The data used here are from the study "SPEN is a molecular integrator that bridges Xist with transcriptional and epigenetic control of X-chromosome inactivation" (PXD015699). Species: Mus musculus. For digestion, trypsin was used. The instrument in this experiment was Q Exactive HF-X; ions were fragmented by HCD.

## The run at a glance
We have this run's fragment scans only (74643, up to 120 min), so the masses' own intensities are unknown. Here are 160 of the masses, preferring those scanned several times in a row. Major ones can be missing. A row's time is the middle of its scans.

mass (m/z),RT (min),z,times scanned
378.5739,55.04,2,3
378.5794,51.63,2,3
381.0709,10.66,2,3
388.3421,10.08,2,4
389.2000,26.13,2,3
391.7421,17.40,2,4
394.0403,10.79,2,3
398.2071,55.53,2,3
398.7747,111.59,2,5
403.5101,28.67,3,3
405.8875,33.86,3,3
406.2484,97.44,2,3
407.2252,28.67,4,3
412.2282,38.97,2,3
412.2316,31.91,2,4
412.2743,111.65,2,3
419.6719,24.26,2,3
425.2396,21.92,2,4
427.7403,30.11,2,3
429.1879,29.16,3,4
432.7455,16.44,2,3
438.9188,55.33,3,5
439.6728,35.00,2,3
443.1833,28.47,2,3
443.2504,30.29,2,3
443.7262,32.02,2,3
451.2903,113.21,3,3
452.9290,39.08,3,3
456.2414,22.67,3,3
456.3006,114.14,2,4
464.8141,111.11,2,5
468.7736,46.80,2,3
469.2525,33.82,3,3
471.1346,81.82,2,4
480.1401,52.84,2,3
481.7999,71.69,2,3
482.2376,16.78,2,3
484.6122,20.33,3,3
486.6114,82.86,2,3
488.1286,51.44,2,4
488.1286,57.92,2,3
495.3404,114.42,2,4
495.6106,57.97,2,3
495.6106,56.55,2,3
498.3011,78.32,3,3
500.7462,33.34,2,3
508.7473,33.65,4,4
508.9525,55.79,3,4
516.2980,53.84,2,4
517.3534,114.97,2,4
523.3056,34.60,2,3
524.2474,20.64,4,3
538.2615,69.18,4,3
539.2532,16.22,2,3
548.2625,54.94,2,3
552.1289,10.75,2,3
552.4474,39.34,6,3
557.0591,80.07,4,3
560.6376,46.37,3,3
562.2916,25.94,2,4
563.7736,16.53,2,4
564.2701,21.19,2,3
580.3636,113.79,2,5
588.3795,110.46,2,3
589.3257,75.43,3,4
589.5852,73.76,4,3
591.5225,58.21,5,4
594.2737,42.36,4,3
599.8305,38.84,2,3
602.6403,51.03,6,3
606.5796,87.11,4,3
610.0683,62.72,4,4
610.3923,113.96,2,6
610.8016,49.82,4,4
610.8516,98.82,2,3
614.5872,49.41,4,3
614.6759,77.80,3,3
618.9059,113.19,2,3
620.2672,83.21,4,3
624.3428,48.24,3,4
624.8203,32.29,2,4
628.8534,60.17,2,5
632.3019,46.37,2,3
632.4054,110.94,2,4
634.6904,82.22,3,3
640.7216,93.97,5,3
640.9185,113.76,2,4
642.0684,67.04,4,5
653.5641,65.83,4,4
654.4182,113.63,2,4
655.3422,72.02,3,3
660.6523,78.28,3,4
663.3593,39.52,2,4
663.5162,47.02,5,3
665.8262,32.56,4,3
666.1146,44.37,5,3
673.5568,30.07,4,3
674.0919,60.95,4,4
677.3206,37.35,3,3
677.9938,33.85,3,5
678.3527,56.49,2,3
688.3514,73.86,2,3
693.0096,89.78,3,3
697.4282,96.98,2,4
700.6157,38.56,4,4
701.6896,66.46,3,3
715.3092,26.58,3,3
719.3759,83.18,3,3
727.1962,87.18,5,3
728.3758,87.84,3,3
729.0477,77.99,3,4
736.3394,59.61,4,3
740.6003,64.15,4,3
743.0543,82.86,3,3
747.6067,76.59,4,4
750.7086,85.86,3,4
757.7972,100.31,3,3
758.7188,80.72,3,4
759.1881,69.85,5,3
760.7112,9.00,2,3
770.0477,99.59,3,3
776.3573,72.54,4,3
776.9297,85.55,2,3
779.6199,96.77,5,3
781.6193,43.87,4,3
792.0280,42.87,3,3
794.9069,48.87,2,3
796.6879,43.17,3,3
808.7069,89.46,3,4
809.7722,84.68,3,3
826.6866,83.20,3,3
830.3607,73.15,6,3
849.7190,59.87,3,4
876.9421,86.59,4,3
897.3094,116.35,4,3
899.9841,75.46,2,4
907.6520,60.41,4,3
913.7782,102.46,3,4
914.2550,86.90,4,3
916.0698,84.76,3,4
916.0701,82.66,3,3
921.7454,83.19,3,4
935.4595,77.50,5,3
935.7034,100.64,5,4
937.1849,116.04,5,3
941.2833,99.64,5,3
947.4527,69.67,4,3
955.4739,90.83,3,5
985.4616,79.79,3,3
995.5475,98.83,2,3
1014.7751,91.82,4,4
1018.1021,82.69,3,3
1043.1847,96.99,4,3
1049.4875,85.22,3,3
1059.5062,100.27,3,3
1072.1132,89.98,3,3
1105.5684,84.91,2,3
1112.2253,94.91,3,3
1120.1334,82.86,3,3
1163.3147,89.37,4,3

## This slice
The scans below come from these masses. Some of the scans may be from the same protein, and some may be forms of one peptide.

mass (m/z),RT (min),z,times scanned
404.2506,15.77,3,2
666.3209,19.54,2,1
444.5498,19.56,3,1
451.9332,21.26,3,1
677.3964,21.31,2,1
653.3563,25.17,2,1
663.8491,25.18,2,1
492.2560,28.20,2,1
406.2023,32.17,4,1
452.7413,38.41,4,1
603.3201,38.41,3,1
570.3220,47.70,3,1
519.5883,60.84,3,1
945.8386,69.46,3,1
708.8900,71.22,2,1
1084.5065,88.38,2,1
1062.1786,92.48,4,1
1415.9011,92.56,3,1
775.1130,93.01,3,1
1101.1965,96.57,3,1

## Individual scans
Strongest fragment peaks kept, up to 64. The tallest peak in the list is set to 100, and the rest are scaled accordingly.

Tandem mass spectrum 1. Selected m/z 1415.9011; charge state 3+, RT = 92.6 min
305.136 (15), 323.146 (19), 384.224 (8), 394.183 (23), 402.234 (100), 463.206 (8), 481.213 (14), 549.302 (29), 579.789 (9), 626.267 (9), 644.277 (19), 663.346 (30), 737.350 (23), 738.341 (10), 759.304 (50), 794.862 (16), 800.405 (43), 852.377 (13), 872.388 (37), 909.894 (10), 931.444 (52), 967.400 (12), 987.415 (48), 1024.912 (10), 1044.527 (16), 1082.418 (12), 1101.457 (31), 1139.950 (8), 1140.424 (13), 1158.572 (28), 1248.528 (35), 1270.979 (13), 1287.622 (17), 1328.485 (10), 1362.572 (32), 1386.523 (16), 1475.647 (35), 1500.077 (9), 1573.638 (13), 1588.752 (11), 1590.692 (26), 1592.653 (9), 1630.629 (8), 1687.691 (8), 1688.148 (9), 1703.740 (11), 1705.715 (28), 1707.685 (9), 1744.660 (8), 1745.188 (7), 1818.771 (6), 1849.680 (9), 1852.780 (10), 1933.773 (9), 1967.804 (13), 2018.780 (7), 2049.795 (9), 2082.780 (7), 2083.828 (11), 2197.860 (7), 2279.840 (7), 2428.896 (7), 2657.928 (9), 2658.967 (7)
Peaks accounted for:
402.234  y4
549.302  y5
663.346  y6
800.405  y7
931.444  y8
1044.527  y9
1158.572  y10
579.789  y10^2
1287.622  y11
737.350  y12^2
794.862  y13^2
1703.740  y14
852.377  y14^2
1818.771  y15
909.894  y15^2
967.400  y16^2
1024.912  y17^2
1082.418  y18^2
1139.950  y19^2
1270.979  y21^2
323.146  b3
394.183  b4
481.213  b5
644.277  b6
759.304  b7
872.388  b8
987.415  b9
1101.457  b10
1248.528  b11
1362.572  b12
1475.647  b13
1590.692  b14
1705.715  b15
1852.780  b16
1967.804  b17
2197.860  b19
384.224  y4-18
305.136  b3-18
463.206  b5-18
626.267  b6-18
1573.638  b14-17
1687.691  b15-18
Peptide call: HGQASYDIDNFNIDDFDDDDDDDDWENIMHNFPASK (0.99)

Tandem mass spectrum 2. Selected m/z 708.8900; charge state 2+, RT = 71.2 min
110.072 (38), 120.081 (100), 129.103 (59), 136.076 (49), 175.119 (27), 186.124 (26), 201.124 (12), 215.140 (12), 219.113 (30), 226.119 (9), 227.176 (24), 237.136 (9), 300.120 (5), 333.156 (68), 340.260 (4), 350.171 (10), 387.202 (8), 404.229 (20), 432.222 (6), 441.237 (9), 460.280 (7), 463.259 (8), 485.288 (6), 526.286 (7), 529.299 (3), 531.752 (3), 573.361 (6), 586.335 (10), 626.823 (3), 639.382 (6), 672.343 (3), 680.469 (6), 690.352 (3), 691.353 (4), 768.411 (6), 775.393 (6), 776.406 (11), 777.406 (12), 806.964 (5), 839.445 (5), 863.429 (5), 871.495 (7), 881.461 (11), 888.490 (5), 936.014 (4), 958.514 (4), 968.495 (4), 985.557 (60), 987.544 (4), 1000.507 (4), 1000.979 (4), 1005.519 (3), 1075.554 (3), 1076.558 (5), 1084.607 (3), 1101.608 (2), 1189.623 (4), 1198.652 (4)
Peaks accounted for:
460.280  y4
573.361  y5
888.490  y8
985.557  y9
1084.607  y10
1198.652  y11
219.113  b2
333.156  b3
432.222  b4
129.103  y1-18
201.124  y2-17
404.229  a4
300.120  int. PDS
340.260  int. ILL
526.286  int. PDSIL
120.081  imm F
Peptide call: FANVPDSILLEAK (0.99)

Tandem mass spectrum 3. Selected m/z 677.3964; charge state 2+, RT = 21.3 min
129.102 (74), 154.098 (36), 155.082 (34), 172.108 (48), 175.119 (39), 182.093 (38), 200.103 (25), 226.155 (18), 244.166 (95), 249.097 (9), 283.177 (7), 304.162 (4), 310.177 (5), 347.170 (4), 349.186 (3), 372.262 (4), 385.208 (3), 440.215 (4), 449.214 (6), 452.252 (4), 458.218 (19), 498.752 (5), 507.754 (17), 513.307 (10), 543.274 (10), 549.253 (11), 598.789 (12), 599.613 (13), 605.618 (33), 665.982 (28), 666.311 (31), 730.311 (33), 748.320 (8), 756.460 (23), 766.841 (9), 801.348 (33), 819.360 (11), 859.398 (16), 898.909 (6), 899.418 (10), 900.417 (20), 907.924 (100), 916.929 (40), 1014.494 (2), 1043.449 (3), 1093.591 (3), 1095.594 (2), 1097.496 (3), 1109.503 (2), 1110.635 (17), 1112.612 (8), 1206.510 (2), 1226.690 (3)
Peaks accounted for:
244.166  y2
372.262  y3
756.460  y7
1112.612  y10
1110.635  b10
129.102  y1-18
226.155  y2-18
1095.594  y10-17
1093.591  b10-17
Peptide call: KLNNQPSLSKPK (0.90)

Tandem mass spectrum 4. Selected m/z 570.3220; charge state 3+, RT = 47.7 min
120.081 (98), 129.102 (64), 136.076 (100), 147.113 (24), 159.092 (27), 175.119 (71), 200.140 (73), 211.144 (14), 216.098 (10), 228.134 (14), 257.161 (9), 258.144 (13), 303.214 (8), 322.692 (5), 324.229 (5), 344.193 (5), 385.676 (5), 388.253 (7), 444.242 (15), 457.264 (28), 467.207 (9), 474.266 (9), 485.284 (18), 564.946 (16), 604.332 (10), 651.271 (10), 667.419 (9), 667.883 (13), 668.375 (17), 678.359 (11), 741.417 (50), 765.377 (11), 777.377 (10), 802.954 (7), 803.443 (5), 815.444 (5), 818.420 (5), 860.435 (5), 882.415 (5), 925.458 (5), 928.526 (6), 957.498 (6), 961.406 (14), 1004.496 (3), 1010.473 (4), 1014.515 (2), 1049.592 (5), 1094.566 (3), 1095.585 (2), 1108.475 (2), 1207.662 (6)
Peaks accounted for:
147.113  y1
388.253  y3
1049.592  y9
667.883  y11^2
741.417  y12^2
228.134  b2
129.102  y1-18
257.161  y2-18
258.144  y2-17
200.140  a2
324.229  int. PLL
120.081  imm F
Peptide call: NLFERPLLNSHLQK (0.80)

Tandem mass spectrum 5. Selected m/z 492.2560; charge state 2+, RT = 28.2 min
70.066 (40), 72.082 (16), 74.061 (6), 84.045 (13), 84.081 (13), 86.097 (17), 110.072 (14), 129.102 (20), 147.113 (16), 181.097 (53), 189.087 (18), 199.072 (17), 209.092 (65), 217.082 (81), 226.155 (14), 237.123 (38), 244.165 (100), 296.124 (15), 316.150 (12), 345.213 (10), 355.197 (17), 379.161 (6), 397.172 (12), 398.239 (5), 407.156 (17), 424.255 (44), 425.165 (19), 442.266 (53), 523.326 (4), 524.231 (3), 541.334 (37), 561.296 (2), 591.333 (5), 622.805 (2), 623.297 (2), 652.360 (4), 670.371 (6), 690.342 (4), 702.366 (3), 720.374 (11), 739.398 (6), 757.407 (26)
Peaks accounted for:
147.113  y1
244.165  y2
345.213  y3
442.266  y4
541.334  y5
670.371  y6
757.407  y7
129.102  y1-18
226.155  y2-18
424.255  y4-18
523.326  y5-18
652.360  y6-18
739.398  y7-18
209.092  b2-18
296.124  b3-18
425.165  b4-18
524.231  b5-18
189.087  int. SE-28
199.072  int. SE-18
217.082  int. SE
316.150  int. SEV
70.066  imm P
72.082  imm V
74.061  imm T
84.045  imm E-18
84.081  imm K-17
Peptide call: EPSEVPTPK (0.99)

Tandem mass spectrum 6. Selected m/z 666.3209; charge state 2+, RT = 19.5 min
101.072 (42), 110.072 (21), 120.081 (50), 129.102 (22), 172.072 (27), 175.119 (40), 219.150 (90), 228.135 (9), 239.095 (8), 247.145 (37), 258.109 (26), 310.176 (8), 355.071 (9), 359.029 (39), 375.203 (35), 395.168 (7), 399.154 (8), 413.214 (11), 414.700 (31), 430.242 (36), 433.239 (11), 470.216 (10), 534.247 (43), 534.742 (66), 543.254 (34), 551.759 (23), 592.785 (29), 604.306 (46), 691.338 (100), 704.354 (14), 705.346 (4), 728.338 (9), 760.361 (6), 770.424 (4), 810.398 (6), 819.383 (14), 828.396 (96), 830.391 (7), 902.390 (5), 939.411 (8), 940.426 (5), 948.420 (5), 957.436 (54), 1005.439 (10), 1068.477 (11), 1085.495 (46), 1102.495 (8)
Peaks accounted for:
175.119  y1
430.242  y4
604.306  y6
691.338  y7
828.396  y8
414.700  y8^2
957.436  y9
1085.495  y10
543.254  y10^2
592.785  y11^2
247.145  b2
375.203  b3
728.338  b6
413.214  y4-17
470.216  y9-18^2
1068.477  y10-17
534.247  y10-18^2
534.742  y10-17^2
219.150  a2
228.135  int. VQ
258.109  int. QE
395.168  int. QEH
101.072  imm Q
110.072  imm H
120.081  imm F
Peptide call: FVQEHSSSPGTR (0.99)

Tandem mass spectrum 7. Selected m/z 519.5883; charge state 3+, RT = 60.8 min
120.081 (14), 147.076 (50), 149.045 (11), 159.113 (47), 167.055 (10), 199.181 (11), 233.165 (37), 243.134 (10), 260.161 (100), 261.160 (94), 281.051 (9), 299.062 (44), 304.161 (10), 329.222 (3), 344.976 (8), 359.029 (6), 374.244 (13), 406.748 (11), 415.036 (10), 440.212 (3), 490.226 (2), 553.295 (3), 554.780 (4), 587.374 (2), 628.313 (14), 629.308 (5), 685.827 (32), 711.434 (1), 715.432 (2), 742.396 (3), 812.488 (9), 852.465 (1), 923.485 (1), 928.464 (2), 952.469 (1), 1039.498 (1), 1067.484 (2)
Peaks accounted for:
304.161  y2
490.226  y4
554.780  y8^2
628.313  y9^2
685.827  y10^2
928.464  y7-17
159.113  a2
120.081  imm F
Peptide call: SVDFYWLRGEER (0.90)

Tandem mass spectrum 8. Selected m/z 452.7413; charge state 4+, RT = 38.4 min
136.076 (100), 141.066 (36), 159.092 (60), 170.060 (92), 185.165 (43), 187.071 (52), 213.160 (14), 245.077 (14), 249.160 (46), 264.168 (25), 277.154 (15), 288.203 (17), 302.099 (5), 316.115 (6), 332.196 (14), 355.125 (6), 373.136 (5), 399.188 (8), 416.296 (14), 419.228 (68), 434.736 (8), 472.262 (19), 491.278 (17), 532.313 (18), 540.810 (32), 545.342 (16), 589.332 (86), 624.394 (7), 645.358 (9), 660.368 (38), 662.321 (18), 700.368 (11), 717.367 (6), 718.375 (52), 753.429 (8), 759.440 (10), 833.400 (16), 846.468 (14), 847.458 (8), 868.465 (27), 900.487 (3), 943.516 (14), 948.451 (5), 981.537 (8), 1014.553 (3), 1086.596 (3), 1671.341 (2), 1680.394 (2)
Peaks accounted for:
288.203  y2
416.296  y3
545.342  y4
660.368  y5
759.440  y6
846.468  y7
943.516  y8
472.262  y8^2
1014.553  y9
264.168  y4-18^2
399.188  int. PSVD
159.092  imm W
Peptide call: WQATVHAAPSVDEKIR (0.99)

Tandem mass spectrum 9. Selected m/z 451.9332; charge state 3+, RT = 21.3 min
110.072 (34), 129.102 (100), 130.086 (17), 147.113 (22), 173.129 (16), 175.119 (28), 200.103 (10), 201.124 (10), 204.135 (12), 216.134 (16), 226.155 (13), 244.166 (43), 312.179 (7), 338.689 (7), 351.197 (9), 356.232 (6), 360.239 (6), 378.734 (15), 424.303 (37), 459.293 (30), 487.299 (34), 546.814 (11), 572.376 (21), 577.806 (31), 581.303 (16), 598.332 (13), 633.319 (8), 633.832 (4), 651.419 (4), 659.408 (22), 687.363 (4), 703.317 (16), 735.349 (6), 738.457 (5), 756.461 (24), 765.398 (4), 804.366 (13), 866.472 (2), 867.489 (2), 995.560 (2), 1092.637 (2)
Peaks accounted for:
147.113  y1
244.166  y2
459.293  y4
572.376  y5
659.408  y6
756.461  y7
378.734  y7^2
356.232  b3
598.332  b5
129.102  y1-18
130.086  y1-17
226.155  y2-18
738.457  y7-18
867.489  y8-17
581.303  b5-17
765.398  b7-17
546.814  b10-18^2
Peptide call: KLNNQPSLSKPK (0.99)

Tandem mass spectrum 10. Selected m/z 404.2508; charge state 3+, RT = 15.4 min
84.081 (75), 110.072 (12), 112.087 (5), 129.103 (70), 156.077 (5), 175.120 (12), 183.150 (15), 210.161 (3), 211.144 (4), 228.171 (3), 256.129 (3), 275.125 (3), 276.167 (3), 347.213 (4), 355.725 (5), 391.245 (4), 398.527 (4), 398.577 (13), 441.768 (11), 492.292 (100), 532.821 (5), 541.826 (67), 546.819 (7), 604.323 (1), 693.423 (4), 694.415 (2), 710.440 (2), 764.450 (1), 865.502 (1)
Peaks accounted for:
175.120  y1
710.440  y6
355.725  y6^2
391.245  y7^2
441.768  y8^2
492.292  y9^2
541.826  y10^2
228.171  b2
693.423  y6-17
347.213  y6-17^2
764.450  y7-17
865.502  y8-17
532.821  y10-18^2
210.161  b2-18
211.144  b2-17
398.577  prec-17^3
84.081  imm K-17
112.087  imm R-17
Peptide call: KVTTAPGRKPR (0.99)

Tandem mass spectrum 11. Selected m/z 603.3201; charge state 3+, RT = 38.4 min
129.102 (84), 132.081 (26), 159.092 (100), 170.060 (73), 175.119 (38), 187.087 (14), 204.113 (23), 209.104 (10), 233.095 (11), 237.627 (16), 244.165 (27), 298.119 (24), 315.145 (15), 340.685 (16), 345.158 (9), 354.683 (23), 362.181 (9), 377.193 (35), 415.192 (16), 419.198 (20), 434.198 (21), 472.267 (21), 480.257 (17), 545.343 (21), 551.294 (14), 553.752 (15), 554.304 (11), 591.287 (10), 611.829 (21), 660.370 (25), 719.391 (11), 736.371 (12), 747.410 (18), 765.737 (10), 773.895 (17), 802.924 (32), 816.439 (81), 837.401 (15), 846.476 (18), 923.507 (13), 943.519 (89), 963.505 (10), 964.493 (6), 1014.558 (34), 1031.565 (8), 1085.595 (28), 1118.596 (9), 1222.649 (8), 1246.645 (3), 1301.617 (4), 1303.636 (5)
The same neutral mass as scan 8, at another charge and at about the same time. Recurring here: that scan's y4, y5, y7, y8, y8^2 and y9.
Peaks accounted for:
175.119  y1
545.343  y4
660.370  y5
846.476  y7
943.519  y8
472.267  y8^2
1014.558  y9
1085.595  y10
1222.649  y11
611.829  y11^2
747.410  y14^2
315.145  b2
362.181  b6^2
802.924  y15-17^2
298.119  b2-17
209.104  int. HA
159.092  imm W
Peptide call: WQATVHAAPSVDEKIR (0.99)
Likely co-fragmented peptide: RYGPPHEPDGHGLAESAQSSKPSNVMLR [z=5] - b3 377.193, y6 719.391, y7 816.439, b7 837.401, y9 1031.565, y10 1118.596

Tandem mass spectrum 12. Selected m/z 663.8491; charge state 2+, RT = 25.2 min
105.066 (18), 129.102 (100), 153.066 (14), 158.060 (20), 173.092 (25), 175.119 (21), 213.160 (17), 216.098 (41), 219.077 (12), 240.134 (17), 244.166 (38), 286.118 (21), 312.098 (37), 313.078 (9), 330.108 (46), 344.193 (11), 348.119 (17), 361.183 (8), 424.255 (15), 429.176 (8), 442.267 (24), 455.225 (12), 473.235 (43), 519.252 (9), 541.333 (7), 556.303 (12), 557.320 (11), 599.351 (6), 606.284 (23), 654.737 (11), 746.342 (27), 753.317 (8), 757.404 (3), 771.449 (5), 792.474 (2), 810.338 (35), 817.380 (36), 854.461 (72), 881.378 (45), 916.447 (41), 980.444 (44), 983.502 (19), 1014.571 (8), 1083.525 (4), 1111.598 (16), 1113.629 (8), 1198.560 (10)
Against scan 5, the neutral mass is about 343.19 Da heavier. Shared peaks include scan 5's y2, y4, y5 and y7.
Peaks accounted for:
244.166  y2
442.267  y4
541.333  y5
757.404  y7
854.461  y8
983.502  y9
1111.598  y10
556.303  y10^2
216.098  b2
344.193  b3
473.235  b4
1083.525  b10
129.102  y1-18
424.255  y4-18
455.225  b4-18
Peptide call: SQKEPSEVPTPK (0.99)

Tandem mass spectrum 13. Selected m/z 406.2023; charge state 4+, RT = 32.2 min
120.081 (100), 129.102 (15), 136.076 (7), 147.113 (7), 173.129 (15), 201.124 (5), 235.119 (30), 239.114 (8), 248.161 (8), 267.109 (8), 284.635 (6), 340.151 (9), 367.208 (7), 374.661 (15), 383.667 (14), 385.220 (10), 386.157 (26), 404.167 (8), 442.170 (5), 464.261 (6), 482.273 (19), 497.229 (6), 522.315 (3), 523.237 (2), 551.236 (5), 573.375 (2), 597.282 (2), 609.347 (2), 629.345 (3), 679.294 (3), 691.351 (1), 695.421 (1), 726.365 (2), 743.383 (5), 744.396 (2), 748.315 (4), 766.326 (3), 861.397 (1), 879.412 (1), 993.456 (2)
Peaks accounted for:
147.113  y1
248.161  y2
385.220  y3
482.273  y4
629.345  y5
743.383  y6
267.109  b2
404.167  b3
551.236  b4
679.294  b5
340.151  b5^2
766.326  b6
383.667  b6^2
879.412  b7
993.456  b8
497.229  b8^2
129.102  y1-18
367.208  y3-18
464.261  y4-18
386.157  b3-18
748.315  b6-18
374.661  b6-18^2
861.397  b7-18
239.114  a2
523.237  a4
173.129  int. SL-28
201.124  int. SL
235.119  int. PH
120.081  imm F
Peptide call: HEHFQSLNFPHTK (0.99)

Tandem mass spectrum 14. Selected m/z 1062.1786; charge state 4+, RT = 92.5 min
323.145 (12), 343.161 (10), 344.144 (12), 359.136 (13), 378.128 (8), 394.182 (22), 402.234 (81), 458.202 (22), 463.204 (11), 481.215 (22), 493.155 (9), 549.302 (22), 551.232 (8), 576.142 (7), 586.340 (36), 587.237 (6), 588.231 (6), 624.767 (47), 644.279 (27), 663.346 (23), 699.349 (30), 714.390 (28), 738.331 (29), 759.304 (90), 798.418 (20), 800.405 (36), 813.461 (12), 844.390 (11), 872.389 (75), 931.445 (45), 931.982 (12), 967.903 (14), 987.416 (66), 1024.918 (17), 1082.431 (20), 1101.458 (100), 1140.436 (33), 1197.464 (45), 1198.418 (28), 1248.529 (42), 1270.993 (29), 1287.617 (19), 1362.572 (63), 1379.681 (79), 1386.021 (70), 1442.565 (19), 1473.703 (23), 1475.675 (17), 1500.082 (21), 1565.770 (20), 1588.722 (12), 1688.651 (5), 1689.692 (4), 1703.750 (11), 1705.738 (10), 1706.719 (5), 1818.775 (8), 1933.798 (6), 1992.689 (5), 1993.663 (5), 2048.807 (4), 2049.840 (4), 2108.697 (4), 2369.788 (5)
Same neutral mass as scan 1, at another charge and at about the same time. Recurring here: scan 1's y7, y8, y11, y14, y15, y17^2, y18^2 and y21^2.
Peaks accounted for:
402.234  y4
549.302  y5
663.346  y6
800.405  y7
931.445  y8
1287.617  y11
1473.703  y12
1588.722  y13
1703.750  y14
1818.775  y15
1933.798  y16
1024.918  y17^2
1082.431  y18^2
1197.464  y20^2
1270.993  y21^2
1386.021  y23^2
1442.565  y24^2
323.145  b3
394.182  b4
481.215  b5
644.279  b6
759.304  b7
872.389  b8
987.416  b9
1101.458  b10
551.232  b10^2
1248.529  b11
624.767  b11^2
1362.572  b12
738.331  b13^2
463.204  b5-18
844.390  a8
343.161  int. IDN
344.144  int. DID
378.128  int. DDF
493.155  int. DDFD
Peptide call: HGQASYDIDNFNIDDFDDDDDDDDWENIMHNFPASK (0.99)

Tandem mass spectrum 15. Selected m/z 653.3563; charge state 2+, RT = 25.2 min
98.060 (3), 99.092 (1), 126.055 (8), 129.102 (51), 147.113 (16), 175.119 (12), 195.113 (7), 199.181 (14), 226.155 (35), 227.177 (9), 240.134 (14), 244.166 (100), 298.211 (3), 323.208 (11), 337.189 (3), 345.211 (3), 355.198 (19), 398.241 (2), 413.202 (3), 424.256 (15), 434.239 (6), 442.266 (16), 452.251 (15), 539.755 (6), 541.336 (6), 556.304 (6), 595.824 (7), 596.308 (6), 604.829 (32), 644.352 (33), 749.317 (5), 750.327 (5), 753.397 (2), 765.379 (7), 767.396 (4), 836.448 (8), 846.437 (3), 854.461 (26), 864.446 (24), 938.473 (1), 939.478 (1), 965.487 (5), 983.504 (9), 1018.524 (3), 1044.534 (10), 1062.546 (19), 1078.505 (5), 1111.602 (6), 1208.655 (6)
Relative to scan 5, this peptide measures about 322.20 Da heavier. Shared peaks include scan 5's y1, y2, y3, y4 and y5.
Peaks accounted for:
147.113  y1
244.166  y2
345.211  y3
442.266  y4
541.336  y5
854.461  y8
983.504  y9
1111.602  y10
556.304  y10^2
1208.655  y11
604.829  y11^2
195.113  b2
323.208  b3
452.251  b4
765.379  b7
864.446  b8
1062.546  b10
129.102  y1-18
226.155  y2-18
424.256  y4-18
836.448  y8-18
965.487  y9-18
595.824  y11-18^2
434.239  b4-18
846.437  b8-18
1044.534  b10-18
644.352  prec-18^2
337.189  int. PKE-18
355.198  int. PKE
413.202  int. PSEV
Peptide call: PPKEPSEVPTPK (0.99)

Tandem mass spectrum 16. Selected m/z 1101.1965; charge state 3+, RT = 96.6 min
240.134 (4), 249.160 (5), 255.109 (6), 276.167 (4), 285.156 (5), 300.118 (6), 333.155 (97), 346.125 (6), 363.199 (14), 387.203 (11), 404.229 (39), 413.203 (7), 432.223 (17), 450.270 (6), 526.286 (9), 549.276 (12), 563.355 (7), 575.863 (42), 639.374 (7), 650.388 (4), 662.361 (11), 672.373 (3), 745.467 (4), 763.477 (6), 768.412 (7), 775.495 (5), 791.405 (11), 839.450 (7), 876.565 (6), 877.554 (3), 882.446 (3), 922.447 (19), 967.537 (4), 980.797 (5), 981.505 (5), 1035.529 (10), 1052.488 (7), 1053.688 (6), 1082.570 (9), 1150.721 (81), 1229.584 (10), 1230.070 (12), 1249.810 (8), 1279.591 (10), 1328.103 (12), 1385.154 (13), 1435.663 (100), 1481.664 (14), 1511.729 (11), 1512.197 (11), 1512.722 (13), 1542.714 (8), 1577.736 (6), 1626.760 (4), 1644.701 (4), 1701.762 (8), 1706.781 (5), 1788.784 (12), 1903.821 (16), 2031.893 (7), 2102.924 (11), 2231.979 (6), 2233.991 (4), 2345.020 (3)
Peaks accounted for:
276.167  y2
363.199  y3
549.276  y4
662.361  y5
791.405  y6
922.447  y7
1035.529  y8
1279.591  y10
1481.664  y12
1644.701  y13
1701.762  y14
1788.784  y15
1903.821  y16
2031.893  y17
2102.924  y18
2231.979  y19
2345.020  y20
1229.584  y21^2
1435.663  y25^2
1577.736  y28^2
333.155  b3
432.223  b4
387.203  y6-18^2
404.229  a4
285.156  int. ANV
300.118  int. PDS
413.203  int. PDSI
526.286  int. PDSIL
639.374  int. PDSILL
Peptide call: FANVPDSILLEAKDSGYSDDEIMELWSTR (0.90)

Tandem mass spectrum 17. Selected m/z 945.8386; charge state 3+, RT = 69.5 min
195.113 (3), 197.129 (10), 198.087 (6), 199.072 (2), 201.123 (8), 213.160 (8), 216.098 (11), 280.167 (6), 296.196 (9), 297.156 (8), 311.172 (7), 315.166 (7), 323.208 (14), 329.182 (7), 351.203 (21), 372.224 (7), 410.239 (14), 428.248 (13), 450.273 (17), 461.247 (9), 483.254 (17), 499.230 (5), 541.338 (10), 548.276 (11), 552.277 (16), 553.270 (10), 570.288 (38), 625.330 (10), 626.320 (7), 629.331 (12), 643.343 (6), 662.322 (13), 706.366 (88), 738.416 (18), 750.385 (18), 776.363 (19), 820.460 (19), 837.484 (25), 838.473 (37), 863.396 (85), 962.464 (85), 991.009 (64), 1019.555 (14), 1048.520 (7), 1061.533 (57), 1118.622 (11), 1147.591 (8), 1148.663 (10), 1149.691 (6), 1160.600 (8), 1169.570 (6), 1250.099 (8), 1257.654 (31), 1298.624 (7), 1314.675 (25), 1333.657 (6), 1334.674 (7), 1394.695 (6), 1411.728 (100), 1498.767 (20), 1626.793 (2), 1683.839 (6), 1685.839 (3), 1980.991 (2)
Peaks accounted for:
461.247  y4
548.276  y5
662.322  y6
776.363  y7
863.396  y8
962.464  y9
1061.533  y10
1160.600  y11
1257.654  y12
629.331  y12^2
1314.675  y13
1411.728  y14
706.366  y14^2
1498.767  y15
1683.839  y17
991.009  y20^2
213.160  b2
428.248  b4
541.338  b5
1394.695  y14-17
410.239  b4-18
738.416  b7-18
837.484  b8-18
838.473  b8-17
197.129  int. VP
198.087  int. NT-18
201.123  int. TV
216.098  int. NT
296.196  int. PVV
297.156  int. VNT-18
311.172  int. NTL-18
315.166  int. VNT
329.182  int. NTL
351.203  int. PGPV
450.273  int. PGPVV
483.254  int. PSLGQ
570.288  int. PSLGQS
Peptide call: LVNTLNTVPSLGQSPGPVVVSNNSSAQR (0.99)

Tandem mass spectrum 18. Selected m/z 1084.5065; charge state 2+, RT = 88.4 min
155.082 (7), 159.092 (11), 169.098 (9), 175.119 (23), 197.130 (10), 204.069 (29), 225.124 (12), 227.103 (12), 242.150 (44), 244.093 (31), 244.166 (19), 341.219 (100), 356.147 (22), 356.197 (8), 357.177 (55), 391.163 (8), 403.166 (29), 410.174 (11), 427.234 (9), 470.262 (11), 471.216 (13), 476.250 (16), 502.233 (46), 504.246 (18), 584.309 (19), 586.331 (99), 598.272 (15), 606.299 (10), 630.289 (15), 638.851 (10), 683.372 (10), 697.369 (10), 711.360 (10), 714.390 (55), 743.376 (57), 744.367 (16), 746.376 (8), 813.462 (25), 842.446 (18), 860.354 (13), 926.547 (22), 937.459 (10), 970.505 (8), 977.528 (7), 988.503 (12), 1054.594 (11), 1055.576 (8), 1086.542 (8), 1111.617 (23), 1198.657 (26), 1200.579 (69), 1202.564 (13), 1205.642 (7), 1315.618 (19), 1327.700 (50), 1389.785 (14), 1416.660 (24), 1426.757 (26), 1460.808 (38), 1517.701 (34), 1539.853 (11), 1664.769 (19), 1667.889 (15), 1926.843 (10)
Peaks accounted for:
244.166  y2
341.219  y3
470.262  y4
746.376  y6
988.503  y8
1200.579  y10
1315.618  y11
1416.660  y12
1517.701  y13
1664.769  y14
242.150  b2
357.177  b3
504.246  b4
225.124  b2-17
476.250  a4
391.163  int. QDF
410.174  int. DFF
Peptide call: LQDFFTTDPDLEEFEPPK (0.99)

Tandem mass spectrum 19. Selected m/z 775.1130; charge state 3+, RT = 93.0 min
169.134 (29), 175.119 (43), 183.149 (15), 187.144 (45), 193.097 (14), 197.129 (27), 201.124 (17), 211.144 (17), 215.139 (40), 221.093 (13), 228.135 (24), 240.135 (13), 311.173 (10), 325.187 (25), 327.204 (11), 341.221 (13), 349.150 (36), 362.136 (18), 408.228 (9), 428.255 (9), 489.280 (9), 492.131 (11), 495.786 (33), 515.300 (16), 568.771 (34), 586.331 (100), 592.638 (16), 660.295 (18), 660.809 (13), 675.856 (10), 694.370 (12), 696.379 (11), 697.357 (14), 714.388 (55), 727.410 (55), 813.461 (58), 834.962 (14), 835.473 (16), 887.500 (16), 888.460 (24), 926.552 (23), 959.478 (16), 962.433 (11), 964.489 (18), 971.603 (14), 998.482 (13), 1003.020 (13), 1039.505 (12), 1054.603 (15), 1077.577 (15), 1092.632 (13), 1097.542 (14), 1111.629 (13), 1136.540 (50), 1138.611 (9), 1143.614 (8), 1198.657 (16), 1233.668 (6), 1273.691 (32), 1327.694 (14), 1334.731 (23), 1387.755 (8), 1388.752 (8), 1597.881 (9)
Peaks accounted for:
175.119  y1
964.489  y9
1077.577  y10
1273.691  y12
1387.755  y13
694.370  y13^2
1597.881  y15
834.962  y16^2
1054.603  y20^2
215.139  b2
428.255  b4
197.129  b2-18
187.144  a2
311.173  int. NPV
325.187  int. PLN
327.204  int. LVN
341.221  int. NLL
1388.752  y13 iso1
Peptide call: TLVNLLAPLNPVLSTAALDCKR picked at isotope +1 (0.90)

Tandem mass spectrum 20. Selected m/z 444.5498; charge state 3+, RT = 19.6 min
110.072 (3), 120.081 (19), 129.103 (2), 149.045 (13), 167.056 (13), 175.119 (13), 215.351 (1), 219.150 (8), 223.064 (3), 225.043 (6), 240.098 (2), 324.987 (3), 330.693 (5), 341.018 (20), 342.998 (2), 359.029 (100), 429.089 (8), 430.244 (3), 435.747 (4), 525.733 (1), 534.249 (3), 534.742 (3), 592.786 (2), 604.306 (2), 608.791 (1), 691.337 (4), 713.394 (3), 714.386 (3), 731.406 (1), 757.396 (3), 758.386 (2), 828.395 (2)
The same neutral mass as scan 6, in a different charge state and at about the same time. The peaks in common include scan 6's y1, y4, y6, y7, y8 and y11^2.
Peaks accounted for:
175.119  y1
430.244  y4
604.306  y6
691.337  y7
828.395  y8
592.786  y11^2
534.249  y10-18^2
534.742  y10-17^2
219.150  a2
110.072  imm H
120.081  imm F
Peptide call: FVQEHSSSPGTR (0.99)

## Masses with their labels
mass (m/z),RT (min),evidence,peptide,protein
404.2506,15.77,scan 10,KVTTAPGRKPR,Hmga1
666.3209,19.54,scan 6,FVQEHSSSPGTR,Blm
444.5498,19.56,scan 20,FVQEHSSSPGTR,Blm
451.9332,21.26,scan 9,KLNNQPSLSKPK,Blm
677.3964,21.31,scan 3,KLNNQPSLSKPK,Blm
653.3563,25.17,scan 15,PPKEPSEVPTPK,a variant or close relative of Hmga1
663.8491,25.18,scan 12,SQKEPSEVPTPK,Hmga1
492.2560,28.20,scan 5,EPSEVPTPK,Hmga1
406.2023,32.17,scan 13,HEHFQSLNFPHTK,Blm
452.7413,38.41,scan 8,WQATVHAAPSVDEKIR,Mrps30
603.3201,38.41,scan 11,WQATVHAAPSVDEKIR,Mrps30
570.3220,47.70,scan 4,NLFERPLLNSHLQK (uncertain),"Blm, if the peptide is right"
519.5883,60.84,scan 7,SVDFYWLRGEER,Mrps30
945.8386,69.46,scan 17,LVNTLNTVPSLGQSPGPVVVSNNSSAQR,Pogz
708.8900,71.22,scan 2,FANVPDSILLEAK,Pogz
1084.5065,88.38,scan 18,LQDFFTTDPDLEEFEPPK,Dnmt3b (or a close relative)
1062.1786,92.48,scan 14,HGQASYDIDNFNIDDFDDDDDDDDWENIMHNFPASK,Blm
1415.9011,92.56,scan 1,HGQASYDIDNFNIDDFDDDDDDDDWENIMHNFPASK,Blm
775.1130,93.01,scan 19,TLVNLLAPLNPVLSTAALDCKR picked at isotope +1,Mrps30
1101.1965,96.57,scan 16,FANVPDSILLEAKDSGYSDDEIMELWSTR,Pogz

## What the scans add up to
- Scans 1, 3, 6, 9, 13, 14 and 20: 4 peptides of RecQ-like DNA helicase BLM (Blm, O88700). These scans cover residues 20-31, 551-586, 649-661 and 1095-1106 of its 1416 residues. Scan 4 may belong here too.
- Scans 2, 16 and 17: 3 peptides of Pogo transposable element with ZNF domain (Pogz, Q8BZH4). These scans cover residues 320-347 and 1179-1207 of its 1409 residues.
- Scans 5, 10, 12 and 15: 4 peptides of High mobility group protein HMG-I/HMG-Y (Hmga1, P17095) or of its close relatives.
- Scans 7, 8, 11 and 19: 3 peptides of Large ribosomal subunit protein mL65 (Mrps30, Q9D0G0). These scans cover residues 66-81 and 177-210 of its 442 residues.